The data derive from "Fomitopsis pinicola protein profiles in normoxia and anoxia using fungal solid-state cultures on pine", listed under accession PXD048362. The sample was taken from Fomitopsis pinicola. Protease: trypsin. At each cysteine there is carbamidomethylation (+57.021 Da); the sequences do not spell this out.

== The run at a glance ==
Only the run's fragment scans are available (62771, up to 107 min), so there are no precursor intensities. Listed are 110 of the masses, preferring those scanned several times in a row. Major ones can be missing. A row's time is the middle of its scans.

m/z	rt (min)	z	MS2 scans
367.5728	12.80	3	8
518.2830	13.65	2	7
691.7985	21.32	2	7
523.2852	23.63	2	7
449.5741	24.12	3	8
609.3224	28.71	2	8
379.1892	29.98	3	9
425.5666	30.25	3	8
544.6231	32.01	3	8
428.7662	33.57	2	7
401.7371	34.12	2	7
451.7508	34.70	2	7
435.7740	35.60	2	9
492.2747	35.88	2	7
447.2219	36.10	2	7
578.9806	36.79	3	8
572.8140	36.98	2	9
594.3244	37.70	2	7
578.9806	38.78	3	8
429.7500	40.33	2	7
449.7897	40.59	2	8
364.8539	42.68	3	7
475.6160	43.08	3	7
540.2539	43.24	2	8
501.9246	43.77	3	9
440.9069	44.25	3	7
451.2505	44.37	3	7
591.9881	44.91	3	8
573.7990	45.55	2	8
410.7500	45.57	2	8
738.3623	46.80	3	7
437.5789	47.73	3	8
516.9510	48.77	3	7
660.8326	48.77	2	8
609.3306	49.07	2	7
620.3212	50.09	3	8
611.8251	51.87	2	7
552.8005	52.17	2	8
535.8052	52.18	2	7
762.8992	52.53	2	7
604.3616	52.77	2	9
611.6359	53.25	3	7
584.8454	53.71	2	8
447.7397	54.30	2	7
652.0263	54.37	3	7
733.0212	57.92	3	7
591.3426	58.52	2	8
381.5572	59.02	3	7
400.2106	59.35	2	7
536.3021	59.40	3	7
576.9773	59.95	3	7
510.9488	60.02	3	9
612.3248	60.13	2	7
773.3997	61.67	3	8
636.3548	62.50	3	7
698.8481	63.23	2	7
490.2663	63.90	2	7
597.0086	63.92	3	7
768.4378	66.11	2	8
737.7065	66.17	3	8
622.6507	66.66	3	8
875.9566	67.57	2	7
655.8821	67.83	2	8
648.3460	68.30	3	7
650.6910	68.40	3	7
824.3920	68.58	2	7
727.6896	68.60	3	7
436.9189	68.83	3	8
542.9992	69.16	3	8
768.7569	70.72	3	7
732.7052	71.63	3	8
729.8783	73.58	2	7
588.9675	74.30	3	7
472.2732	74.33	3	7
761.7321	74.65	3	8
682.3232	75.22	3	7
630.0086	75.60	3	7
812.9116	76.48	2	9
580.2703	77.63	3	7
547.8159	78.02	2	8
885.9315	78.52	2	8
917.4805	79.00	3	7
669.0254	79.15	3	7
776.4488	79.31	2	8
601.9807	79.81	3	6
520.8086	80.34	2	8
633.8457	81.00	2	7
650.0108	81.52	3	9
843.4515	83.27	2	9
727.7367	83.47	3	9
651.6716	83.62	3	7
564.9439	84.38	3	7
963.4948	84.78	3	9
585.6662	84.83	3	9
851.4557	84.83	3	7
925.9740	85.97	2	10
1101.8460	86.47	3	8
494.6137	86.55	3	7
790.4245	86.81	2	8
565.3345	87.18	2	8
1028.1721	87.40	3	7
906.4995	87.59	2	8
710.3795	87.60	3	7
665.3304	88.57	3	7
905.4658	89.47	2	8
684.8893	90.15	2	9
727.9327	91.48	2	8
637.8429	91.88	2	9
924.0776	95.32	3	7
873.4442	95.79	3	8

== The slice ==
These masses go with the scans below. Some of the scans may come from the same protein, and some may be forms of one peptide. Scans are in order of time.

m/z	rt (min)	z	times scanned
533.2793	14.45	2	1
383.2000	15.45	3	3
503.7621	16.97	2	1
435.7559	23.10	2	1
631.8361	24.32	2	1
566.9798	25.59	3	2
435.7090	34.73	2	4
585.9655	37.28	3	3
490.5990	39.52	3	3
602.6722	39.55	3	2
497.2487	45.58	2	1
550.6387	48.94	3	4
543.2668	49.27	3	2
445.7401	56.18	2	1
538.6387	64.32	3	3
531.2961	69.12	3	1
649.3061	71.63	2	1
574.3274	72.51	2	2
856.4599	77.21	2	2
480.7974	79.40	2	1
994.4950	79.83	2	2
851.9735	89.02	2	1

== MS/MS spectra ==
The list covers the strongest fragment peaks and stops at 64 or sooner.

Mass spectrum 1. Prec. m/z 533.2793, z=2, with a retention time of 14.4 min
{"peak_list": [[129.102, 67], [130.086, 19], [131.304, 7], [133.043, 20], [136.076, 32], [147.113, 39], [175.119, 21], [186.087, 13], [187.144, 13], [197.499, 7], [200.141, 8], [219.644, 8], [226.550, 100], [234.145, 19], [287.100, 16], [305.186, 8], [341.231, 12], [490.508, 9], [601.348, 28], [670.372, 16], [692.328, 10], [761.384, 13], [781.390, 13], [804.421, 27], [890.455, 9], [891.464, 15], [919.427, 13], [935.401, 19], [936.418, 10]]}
Interpretation: RLAPYCASK [99%]
Fragment annotation:
y1-H2O: 129.102
y1: 147.113
immonium Y: 136.076
b5: 601.348
immonium C(cam): 133.043
y1-NH3: 130.086
y2: 234.145
b8: 919.427
b6: 761.384
b3: 341.231
b4++: 219.644
y3: 305.186

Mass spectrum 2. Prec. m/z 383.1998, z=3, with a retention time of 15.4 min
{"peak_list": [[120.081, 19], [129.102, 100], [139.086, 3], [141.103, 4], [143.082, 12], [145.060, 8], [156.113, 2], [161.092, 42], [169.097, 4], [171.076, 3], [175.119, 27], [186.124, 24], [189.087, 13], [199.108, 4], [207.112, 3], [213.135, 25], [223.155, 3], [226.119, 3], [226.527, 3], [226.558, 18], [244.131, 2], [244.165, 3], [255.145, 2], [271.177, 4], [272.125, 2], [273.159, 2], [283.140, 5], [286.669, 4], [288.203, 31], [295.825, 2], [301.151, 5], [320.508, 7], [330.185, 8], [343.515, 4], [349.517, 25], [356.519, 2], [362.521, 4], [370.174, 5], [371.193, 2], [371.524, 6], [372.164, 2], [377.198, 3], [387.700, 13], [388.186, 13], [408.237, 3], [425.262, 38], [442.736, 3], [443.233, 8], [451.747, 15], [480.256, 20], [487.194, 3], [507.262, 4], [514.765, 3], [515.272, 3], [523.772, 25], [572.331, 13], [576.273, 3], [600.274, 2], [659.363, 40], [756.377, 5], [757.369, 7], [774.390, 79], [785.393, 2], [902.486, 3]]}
Interpretation: TSGKDSFHLR [99%]
Fragment annotation:
y6: 774.390
a2: 161.092
y5: 659.363
y3: 425.262
y2: 288.203
y1: 175.119
y9+++: 349.517
y3++: 213.135
y9++: 523.772
internal GK: 186.124
y8++: 480.256
immonium F: 120.081
y7++: 451.747
internal SGKD: 388.186
y4: 572.331
y6++: 387.700
b2: 189.087
internal SG: 145.060
y5++: 330.185
y7-NH3++: 443.233
y8+++: 320.508
y6-NH3: 757.369
y6-H2O: 756.377
internal GKD: 301.151
y4++: 286.669
y2-NH3: 271.177
b2-H2O: 171.076
y3-NH3: 408.237
y7-H2O++: 442.736
y7: 902.486
y9-H2O++: 514.765
internal DSFH: 487.194
precursor-H2O+++: 377.198
internal SFH: 372.164
internal KD: 244.131

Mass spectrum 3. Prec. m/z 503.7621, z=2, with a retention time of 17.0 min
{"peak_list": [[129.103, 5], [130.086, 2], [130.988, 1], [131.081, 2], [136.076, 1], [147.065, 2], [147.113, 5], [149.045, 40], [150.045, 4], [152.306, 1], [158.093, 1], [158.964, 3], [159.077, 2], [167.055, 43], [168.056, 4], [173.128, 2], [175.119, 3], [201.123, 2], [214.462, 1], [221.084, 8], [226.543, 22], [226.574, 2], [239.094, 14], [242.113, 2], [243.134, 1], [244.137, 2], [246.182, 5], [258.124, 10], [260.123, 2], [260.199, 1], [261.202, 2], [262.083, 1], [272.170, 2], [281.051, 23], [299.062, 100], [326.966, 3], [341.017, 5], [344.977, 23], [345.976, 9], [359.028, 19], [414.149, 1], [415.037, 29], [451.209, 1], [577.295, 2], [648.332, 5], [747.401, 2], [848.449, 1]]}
Interpretation: SATVASVESR [90%]
Fragment annotation:
y6: 648.332
y1: 175.119
b2: 159.077
y5: 577.295
b3-H2O: 242.113
y7: 747.401
b3: 260.123
a2: 131.081
y8: 848.449
y1-NH3: 158.093

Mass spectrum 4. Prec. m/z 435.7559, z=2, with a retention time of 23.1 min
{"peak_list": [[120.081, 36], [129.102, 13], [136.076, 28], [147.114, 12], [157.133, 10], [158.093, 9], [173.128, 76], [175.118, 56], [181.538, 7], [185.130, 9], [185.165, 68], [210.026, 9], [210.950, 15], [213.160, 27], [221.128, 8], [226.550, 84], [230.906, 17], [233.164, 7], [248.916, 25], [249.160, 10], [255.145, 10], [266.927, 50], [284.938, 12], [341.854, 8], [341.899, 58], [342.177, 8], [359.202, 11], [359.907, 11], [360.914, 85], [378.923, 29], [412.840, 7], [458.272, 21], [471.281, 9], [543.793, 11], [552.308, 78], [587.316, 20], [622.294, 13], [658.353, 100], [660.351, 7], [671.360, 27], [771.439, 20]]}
Interpretation: VLAEVSPR [99%]
Fragment annotation:
y6: 658.353
a2: 185.165
y1: 175.118
b2: 213.160
y4: 458.272
y5: 587.316
y7: 771.439
y3: 359.202
y2-NH3: 255.145
y1-NH3: 158.093
y3-NH3: 342.177
y4-NH3++: 221.128

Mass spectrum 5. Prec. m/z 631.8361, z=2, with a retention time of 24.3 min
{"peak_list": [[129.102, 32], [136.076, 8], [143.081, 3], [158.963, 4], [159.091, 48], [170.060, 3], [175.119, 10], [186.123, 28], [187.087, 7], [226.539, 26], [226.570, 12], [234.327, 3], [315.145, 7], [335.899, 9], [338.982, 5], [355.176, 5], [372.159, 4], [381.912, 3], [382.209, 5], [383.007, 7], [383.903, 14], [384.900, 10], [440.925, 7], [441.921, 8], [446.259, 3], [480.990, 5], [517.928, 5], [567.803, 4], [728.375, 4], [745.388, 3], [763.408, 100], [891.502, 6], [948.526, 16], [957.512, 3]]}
Interpretation: GAWGKPYGTVAR [90%]
Fragment annotation:
y7: 763.408
immonium W: 159.091
internal GK: 186.123
y9: 948.526
y1: 175.119
immonium Y: 136.076
b3: 315.145
y8: 891.502
y7++: 382.209
y10++: 567.803
y8++: 446.259

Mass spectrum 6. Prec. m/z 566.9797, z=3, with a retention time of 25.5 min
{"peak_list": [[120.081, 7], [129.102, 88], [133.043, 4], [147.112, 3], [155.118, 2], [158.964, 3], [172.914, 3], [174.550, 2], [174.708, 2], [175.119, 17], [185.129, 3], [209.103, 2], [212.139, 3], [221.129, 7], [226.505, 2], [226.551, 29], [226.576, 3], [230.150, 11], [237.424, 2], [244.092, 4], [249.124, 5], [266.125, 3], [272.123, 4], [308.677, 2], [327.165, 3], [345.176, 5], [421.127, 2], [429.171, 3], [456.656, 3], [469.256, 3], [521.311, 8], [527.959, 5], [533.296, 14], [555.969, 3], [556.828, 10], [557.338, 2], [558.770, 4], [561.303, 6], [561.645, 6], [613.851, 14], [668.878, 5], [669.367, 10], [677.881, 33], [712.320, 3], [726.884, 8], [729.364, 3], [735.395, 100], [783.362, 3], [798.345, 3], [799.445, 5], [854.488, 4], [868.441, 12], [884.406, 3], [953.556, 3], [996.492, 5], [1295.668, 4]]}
Interpretation: TKDQNAAVVQEALRR [99%]
Fragment annotation:
y13++: 735.395
y12++: 677.881
y1: 175.119
y14+++: 533.296
y11++: 613.851
b2: 230.150
y12-NH3++: 669.367
y10++: 556.828
y13-NH3++: 726.884
y9++: 521.311
precursor-NH3+++: 561.303
b3: 345.176
y12-H2O++: 668.878
y14++: 799.445
internal DQ: 244.092
y7-NH3: 854.488
y8-NH3: 953.556
b7-NH3: 712.320
internal DQNA: 429.171
b2-H2O: 212.139
internal AL: 185.129
b3-H2O: 327.165

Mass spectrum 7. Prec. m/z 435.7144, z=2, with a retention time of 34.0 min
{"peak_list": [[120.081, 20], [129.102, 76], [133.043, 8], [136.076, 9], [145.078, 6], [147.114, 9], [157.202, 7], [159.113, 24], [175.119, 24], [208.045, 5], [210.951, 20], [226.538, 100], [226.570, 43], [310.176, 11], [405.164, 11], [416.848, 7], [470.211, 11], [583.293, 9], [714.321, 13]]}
Interpretation: GVMLCYK [99%]
Fragment annotation:
a2: 129.102
y5: 714.321
y2: 310.176
y3: 470.211
internal MLC: 405.164
immonium Y: 136.076
y1: 147.114
y4: 583.293
immonium C(cam): 133.043

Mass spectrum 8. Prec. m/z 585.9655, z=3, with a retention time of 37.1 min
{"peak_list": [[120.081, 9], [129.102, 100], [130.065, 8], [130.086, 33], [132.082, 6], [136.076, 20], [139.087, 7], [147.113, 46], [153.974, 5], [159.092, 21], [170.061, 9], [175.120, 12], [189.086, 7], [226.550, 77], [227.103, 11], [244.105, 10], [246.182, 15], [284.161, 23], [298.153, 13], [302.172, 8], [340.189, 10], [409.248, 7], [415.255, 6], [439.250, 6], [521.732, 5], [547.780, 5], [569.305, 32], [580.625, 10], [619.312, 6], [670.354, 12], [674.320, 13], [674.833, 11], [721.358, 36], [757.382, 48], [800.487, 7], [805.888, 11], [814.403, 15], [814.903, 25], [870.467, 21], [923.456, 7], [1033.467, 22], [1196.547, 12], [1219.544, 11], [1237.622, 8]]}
Interpretation: KWGFTNVNREDYVK [99%]
Fragment annotation:
y1-H2O: 129.102
y1: 147.113
y12++: 721.358
y1-NH3: 130.086
y13++ iso1: 814.903
immonium W: 159.092
immonium Y: 136.076
y13++: 814.403
y2: 246.182
b11++: 674.320
b2-NH3: 298.153
y13-NH3++: 805.888
immonium F: 120.081
y10: 1237.622
y7: 923.456
y3: 409.248
y10++: 619.312
Likely also present: STLLSTPPEAR (2+, m/z 586.32): y1 175.120, b2 189.086, b3 302.172, b4 415.255, y5 569.305, y6 670.354, y7 757.382, y8 870.467

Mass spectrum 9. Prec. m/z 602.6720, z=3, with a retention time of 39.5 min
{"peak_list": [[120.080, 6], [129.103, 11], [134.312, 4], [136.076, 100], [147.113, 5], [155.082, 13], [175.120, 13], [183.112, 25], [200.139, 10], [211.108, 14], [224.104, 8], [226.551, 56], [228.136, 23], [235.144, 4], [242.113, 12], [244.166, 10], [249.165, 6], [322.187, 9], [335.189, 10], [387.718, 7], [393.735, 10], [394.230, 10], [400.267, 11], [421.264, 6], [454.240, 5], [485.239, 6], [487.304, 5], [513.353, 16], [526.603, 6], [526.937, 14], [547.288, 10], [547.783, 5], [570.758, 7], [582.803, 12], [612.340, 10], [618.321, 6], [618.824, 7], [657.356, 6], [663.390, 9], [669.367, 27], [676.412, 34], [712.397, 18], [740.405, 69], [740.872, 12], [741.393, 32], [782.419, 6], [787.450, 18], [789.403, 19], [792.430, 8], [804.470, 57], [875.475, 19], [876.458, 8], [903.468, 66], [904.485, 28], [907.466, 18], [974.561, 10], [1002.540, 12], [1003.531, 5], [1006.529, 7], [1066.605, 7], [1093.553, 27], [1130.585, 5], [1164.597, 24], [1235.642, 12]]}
Interpretation: RVLQDGAYVQYIRPK [99%]
Fragment annotation:
immonium Y: 136.076
b7: 740.405
b8: 903.468
y6: 804.470
y5: 676.412
b6: 669.367
a8: 875.475
y6-NH3: 787.450
y4: 513.353
b9: 1002.540
y1-H2O: 129.103
y3: 400.267
y6-NH3++: 394.230
y2: 244.166
b5: 612.340
b6++: 335.189
y8: 1066.605
b2-NH3++: 120.080
b4++: 249.165
b10: 1130.585
y1: 147.113
Likely also present: LNPGSTAASVDENKVFR (3+, m/z 602.31): y1 175.120, b2 228.136, y2 322.187, y5 663.390, y7 907.466, y8 1006.529, y10 1164.597, y11 1235.642

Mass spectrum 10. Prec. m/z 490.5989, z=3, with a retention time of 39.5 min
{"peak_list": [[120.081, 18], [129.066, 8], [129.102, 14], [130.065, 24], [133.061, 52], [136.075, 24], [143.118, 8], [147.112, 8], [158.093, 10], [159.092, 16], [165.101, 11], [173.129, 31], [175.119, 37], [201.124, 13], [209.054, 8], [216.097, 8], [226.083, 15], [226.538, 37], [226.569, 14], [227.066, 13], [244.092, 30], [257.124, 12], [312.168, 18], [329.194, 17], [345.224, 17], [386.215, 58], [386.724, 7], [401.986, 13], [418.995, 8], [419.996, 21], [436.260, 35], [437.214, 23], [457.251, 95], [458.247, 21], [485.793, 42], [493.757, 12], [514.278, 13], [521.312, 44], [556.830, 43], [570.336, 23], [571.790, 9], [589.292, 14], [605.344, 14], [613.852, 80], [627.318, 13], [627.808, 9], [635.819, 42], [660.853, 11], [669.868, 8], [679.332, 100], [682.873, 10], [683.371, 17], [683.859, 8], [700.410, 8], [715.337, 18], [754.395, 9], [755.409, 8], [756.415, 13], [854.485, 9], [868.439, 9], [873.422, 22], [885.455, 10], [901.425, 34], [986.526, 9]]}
Compared with scan 6, this peptide measures about 229.14 Da lighter. Shared peaks include scan 6's y1, y9++, y10++ and y11++.
Interpretation: DQNAAVVQEALRR [99%]
Fragment annotation:
y11++: 613.852
y9++: 521.312
y10++: 556.830
y8++: 485.793
y1: 175.119
y7++: 436.260
b2: 244.092
b2-H2O: 226.083
y11-NH3++: 605.344
b2-NH3: 227.066
internal NAA: 257.124
y1-NH3: 158.093
y7-NH3: 854.485
y6-NH3: 755.409
a2: 216.097
y6++: 386.724
Likely also present: LSQDRDWLAGPGR (3+, m/z 490.92): b2 201.124, y3 329.194, y4 386.215, y5 457.251, y6 570.336, b6 715.337, y7 756.415

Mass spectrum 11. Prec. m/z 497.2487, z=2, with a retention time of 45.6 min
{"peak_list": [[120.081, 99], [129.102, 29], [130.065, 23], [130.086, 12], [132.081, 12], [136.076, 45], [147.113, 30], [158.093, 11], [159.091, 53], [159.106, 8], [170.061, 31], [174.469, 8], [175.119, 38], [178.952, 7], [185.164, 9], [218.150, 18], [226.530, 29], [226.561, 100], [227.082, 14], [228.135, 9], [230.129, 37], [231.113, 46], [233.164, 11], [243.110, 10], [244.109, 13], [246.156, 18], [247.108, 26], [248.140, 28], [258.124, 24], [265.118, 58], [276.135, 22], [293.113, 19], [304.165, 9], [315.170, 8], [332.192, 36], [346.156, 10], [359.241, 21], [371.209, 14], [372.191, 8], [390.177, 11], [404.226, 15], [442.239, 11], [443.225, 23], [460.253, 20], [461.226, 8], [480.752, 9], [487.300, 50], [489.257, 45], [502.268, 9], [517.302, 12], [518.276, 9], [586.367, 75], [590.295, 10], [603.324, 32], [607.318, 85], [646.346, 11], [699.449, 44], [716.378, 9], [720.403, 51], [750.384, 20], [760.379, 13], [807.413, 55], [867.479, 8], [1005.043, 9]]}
Interpretation: WGFTNVNR [99%]
Fragment annotation:
immonium F: 120.081
y7: 807.413
immonium W: 159.091
y1: 175.119
y5: 603.324
y6: 750.384
y3-NH3: 371.209
b2: 244.109
y1-NH3: 158.093
y4: 502.268
Likely also present: EYIVQIAR (2+, m/z 496.28): y2 246.156, b2 293.113, y3 359.241, y4 487.300, y5 586.367, y6 699.449

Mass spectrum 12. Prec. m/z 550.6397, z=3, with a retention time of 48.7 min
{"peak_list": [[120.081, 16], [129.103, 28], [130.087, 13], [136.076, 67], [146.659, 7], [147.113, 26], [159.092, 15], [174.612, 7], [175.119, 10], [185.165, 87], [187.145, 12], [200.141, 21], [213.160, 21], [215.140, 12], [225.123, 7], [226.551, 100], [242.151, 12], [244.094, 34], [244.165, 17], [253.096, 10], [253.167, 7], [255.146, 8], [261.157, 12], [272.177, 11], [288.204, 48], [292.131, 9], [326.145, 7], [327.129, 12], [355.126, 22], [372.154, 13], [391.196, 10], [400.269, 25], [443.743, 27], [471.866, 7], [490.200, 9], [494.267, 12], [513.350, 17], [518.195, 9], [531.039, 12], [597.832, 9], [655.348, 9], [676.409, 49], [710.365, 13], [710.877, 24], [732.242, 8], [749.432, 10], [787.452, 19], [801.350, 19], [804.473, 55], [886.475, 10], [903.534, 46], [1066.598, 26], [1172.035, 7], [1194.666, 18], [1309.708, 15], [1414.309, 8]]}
Compared with scan 9, this peptide measures about 156.10 Da lighter. The peaks in common include scan 9's y1, y2, y3, y4, y5, y6 and y8.
Interpretation: VLQDGAYVQYIRPK [99%]
Fragment annotation:
a2: 185.165
immonium Y: 136.076
y6: 804.473
y5: 676.409
y7: 903.534
internal QD: 244.094
y1-H2O: 129.103
y8: 1066.598
y1: 147.113
y3: 400.269
y12-NH3++: 710.877
b2: 213.160
y6-NH3: 787.452
y10: 1194.666
y4: 513.350
y2: 244.165
y11: 1309.708
internal QDGA: 372.154
y12-H2O++: 710.365
y1-NH3: 130.087
internal LQ: 242.151
internal YVQ: 391.196
y10++: 597.832
internal QY: 292.131
y11++: 655.348

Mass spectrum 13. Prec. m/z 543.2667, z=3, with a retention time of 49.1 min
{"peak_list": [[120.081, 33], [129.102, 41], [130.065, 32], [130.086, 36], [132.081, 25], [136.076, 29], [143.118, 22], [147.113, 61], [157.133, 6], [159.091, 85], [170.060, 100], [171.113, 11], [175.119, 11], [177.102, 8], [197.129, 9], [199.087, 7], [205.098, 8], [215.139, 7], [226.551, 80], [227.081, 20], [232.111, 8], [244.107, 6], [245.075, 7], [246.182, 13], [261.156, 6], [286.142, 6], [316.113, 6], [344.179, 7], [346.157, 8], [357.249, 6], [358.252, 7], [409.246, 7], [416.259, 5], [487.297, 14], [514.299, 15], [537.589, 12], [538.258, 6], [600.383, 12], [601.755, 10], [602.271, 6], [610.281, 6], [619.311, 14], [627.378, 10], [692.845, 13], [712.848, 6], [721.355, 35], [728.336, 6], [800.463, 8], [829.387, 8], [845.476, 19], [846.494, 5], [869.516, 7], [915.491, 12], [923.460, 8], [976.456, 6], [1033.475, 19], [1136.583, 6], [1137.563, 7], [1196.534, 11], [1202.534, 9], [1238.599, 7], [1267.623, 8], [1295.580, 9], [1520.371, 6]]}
Relative to scan 8, this peptide measures about 128.10 Da lighter. The peaks in common include that scan's y1, y2, y3, y7, y10++ and y12++. Shifted by that mass, divided by the ion's charge: scan 8's b11++ to 610.281 (b10++ here).
Interpretation: WGFTNVNREDYVK [99%]
Fragment annotation:
immonium W: 159.091
y1: 147.113
y1-H2O: 129.102
y1-NH3: 130.086
y12++: 721.355
immonium F: 120.081
immonium Y: 136.076
y10++: 619.311
y2: 246.182
y11++: 692.845
precursor-NH3+++: 537.589
b10-NH3++: 601.755
b10-NH3: 1202.534
y7: 923.460
y3: 409.246
y9: 1136.583
y12-NH3++: 712.848
b2: 244.107
b10++: 610.281
Likely also present: GLDEAIALQR (2+, m/z 543.30): b2 171.113, y1 175.119, b3 286.142, y3 416.259, y4 487.297, y5 600.383, y7 800.463, y8 915.491

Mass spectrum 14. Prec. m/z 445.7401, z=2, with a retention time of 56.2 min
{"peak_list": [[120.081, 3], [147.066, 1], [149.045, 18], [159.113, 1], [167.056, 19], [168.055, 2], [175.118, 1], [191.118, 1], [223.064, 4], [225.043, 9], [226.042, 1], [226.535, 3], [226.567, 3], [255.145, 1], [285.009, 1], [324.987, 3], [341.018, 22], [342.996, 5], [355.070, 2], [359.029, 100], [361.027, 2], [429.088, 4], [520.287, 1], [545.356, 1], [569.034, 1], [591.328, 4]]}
Interpretation: [+42.0106]-ASVAFTPR [90%]
Fragment annotation:
y5: 591.328
immonium F: 120.081
y4: 520.287
y2-NH3: 255.145
y1: 175.118

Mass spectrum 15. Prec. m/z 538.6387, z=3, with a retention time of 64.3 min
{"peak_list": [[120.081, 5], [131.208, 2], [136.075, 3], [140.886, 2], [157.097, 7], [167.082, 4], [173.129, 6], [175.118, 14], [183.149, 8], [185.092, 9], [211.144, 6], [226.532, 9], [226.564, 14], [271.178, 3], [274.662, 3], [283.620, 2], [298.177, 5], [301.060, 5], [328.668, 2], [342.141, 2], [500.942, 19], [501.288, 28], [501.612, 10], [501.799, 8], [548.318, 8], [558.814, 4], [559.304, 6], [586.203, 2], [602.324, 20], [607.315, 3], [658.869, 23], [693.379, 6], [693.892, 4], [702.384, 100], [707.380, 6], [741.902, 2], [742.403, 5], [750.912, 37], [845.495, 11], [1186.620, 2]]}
Interpretation: LPSITDRPSLPYVR [90%]
Fragment annotation:
y12++: 702.384
y13++: 750.912
y11++: 658.869
y10++: 602.324
y13+++: 500.942
y1: 175.118
internal PS: 185.092
a2: 183.149
internal PS-CO: 157.097
y12-H2O++: 693.379
b2: 211.144
b3: 298.177
y13-NH3++: 742.403
internal PS-H2O: 167.082
immonium Y: 136.075
y10-NH3: 1186.620
y13-H2O++: 741.902

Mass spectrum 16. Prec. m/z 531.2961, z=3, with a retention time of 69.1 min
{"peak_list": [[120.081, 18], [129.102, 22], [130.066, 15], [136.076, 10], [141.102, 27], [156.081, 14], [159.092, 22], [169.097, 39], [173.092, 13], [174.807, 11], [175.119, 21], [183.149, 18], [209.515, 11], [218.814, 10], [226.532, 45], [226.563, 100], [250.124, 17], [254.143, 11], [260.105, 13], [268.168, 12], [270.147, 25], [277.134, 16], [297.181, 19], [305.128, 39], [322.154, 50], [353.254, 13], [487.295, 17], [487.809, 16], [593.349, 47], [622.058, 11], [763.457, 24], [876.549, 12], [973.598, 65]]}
Interpretation: WYPATPLGLPHALR [90%]
Fragment annotation:
y9: 973.598
a2: 322.154
y5: 593.349
internal PAT: 270.147
y7: 763.457
immonium W: 159.092
y1: 175.119
y5++: 297.181
y9++: 487.295
y8: 876.549
internal PLG: 268.168
immonium Y: 136.076

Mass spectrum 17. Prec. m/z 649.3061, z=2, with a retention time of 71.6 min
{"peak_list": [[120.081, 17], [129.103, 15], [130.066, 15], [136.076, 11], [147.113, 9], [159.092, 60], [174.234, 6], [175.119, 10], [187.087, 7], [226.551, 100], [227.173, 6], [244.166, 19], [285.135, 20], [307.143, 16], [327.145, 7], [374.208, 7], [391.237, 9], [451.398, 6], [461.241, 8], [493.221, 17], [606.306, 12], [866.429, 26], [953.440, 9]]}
Interpretation: ASWSPYLWCK [99%]
Fragment annotation:
immonium W: 159.092
y6: 866.429
y3: 493.221
y2: 307.143
y1-H2O: 129.103
y4: 606.306
immonium Y: 136.076
y1: 147.113
y7: 953.440
internal SPYL: 461.241
internal PYL: 374.208
b3-H2O: 327.145

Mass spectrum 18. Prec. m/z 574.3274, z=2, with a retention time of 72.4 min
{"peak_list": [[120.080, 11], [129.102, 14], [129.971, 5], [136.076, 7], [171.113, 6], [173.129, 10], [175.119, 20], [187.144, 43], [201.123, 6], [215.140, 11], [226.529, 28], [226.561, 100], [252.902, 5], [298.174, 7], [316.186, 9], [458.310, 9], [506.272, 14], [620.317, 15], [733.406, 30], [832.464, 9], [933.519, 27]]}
Interpretation: TLTVLNPFSR [99%]
Fragment annotation:
a2: 187.144
y6: 733.406
y8: 933.519
y1: 175.119
y5: 620.317
y4: 506.272
b2: 215.140
immonium F: 120.080
internal TV-CO: 173.129
b3: 316.186
y7: 832.464
b3-H2O: 298.174
internal TV: 201.123

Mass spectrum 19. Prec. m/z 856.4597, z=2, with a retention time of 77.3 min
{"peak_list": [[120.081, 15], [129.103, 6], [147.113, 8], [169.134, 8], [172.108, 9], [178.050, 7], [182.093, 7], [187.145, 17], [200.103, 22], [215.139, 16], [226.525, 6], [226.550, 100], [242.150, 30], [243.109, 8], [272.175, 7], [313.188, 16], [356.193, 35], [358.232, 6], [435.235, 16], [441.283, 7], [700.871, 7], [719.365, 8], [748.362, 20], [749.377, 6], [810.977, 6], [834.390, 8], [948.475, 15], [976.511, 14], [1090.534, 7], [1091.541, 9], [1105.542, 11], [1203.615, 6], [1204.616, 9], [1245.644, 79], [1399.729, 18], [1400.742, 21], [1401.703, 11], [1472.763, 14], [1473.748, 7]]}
Interpretation: QAIPVIGDVSDEELVK [90%]
Fragment annotation:
b2: 200.103
y13 iso1: 1400.742
y13: 1399.729
b3: 313.188
y10 iso1: 1091.541
y11 iso1: 1204.616
a2: 172.108
y1: 147.113
y10: 1090.534
b2-H2O: 182.093
y1-H2O: 129.103
y11: 1203.615

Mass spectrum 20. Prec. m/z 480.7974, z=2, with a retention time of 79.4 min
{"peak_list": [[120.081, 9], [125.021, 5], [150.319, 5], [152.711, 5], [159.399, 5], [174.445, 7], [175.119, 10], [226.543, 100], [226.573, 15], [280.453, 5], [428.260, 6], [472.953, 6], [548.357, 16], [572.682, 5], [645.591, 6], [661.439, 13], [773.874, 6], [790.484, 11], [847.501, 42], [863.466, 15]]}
Interpretation: IGELFLLR [99%]
Fragment annotation:
y7: 847.501
y4: 548.357
y5: 661.439
y6: 790.484
y1: 175.119
immonium F: 120.081

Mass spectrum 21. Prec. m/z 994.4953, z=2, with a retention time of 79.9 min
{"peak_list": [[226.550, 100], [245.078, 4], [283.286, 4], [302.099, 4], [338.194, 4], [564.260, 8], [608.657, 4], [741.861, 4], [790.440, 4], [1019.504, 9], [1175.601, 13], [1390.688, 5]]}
Interpretation: LADEGLDVGVNDLLSNSEK [60%]; alternatively other [40%]
Fragment annotation:
y11: 1175.601
y9: 1019.504
y5: 564.260
y7: 790.440
internal DEG: 302.099

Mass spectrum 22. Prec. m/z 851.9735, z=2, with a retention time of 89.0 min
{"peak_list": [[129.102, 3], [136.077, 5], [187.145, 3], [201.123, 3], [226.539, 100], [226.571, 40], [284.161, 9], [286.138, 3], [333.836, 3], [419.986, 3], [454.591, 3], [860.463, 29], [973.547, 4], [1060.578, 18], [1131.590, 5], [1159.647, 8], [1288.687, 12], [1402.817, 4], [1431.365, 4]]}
Interpretation: LSTIEVSLPSWTITR [90%]
Fragment annotation:
y7: 860.463
y9: 1060.578
y11: 1288.687
b3-H2O: 284.161
y10: 1159.647
y8: 973.547
b2: 201.123

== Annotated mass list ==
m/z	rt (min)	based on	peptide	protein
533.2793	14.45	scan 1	RLAPYCASK	3-oxoacyl-[acyl-carrier-protein] reductase (S8DQG9)
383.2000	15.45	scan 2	TSGKDSFHLR	60S ribosomal protein L10 (A0A165LNC9)
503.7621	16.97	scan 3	SATVASVESR	Protein kinase domain-containing protein (S8DRZ7)
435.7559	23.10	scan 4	VLAEVSPR	Protein kinase domain-containing protein (S8DRZ7)
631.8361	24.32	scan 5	GAWGKPYGTVAR	60S ribosomal protein L10 (A0A165LNC9)
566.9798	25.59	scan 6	TKDQNAAVVQEALRR	60S ribosomal protein L10 (A0A165LNC9)
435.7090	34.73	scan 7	GVMLCYK	3-oxoacyl-[acyl-carrier-protein] reductase (S8DQG9)
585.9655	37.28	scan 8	KWGFTNVNREDYVK	60S ribosomal protein L10 (A0A165LNC9)
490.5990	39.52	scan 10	DQNAAVVQEALRR	60S ribosomal protein L10 (A0A165LNC9)
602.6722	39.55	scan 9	RVLQDGAYVQYIRPK	60S ribosomal protein L10 (A0A165LNC9)
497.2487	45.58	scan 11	WGFTNVNR	60S ribosomal protein L10 (A0A165LNC9)
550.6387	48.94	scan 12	VLQDGAYVQYIRPK	60S ribosomal protein L10 (A0A165LNC9)
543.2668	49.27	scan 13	WGFTNVNREDYVK	60S ribosomal protein L10 (A0A165LNC9)
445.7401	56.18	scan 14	[+42.0106]-ASVAFTPR	3-oxoacyl-[acyl-carrier-protein] reductase (S8DQG9)
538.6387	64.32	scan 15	LPSITDRPSLPYVR	Putative monooxygenase (A0A165RTF9)
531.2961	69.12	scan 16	WYPATPLGLPHALR	Putative monooxygenase (A0A165RTF9)
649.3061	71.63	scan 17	ASWSPYLWCK	Putative monooxygenase (A0A165RTF9)
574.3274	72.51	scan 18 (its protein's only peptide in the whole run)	TLTVLNPFSR	Protein YIP (S8EIP0) (rests on one peptide)
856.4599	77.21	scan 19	QAIPVIGDVSDEELVK	3-oxoacyl-[acyl-carrier-protein] reductase (S8DQG9)
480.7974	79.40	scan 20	IGELFLLR	DUF155-domain-containing protein (A0A165R979)
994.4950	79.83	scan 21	LADEGLDVGVNDLLSNSEK (uncertain)	3-oxoacyl-[acyl-carrier-protein] reductase (S8DQG9), if the peptide is right
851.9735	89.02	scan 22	LSTIEVSLPSWTITR	Protein kinase domain-containing protein (S8DRZ7)

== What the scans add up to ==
- Scans 1, 7, 14 and 19: 4 peptides of 3-oxoacyl-[acyl-carrier-protein] reductase (FOMPIDRAFT_86454, S8DQG9, Fomitopsis schrenkii). These scans cover residues 2-9, 60-75, 121-127 and 147-155 of its 252 residues. Scan 21 may belong here too.
- Scans 2, 5, 6, 8, 9, 10, 11, 12 and 13: 9 peptides of 60S ribosomal protein L10 (DAEQUDRAFT_732356, A0A165LNC9, Daedalea quercina). These scans cover residues 79-88, 117-128, 140-154, 170-183 and 189-203 of its 216 residues.
- Scans 3, 4 and 22: 3 peptides of Protein kinase domain-containing protein (FOMPIDRAFT_1151318, S8DRZ7, Fomitopsis schrenkii). These scans cover residues 348-357, 390-404 and 435-442 of its 1059 residues.
- Scans 15, 16 and 17: 3 peptides of Putative monooxygenase (DAEQUDRAFT_724499, A0A165RTF9, Daedalea quercina). These scans cover residues 263-272, 353-366 and 375-388 of its 525 residues.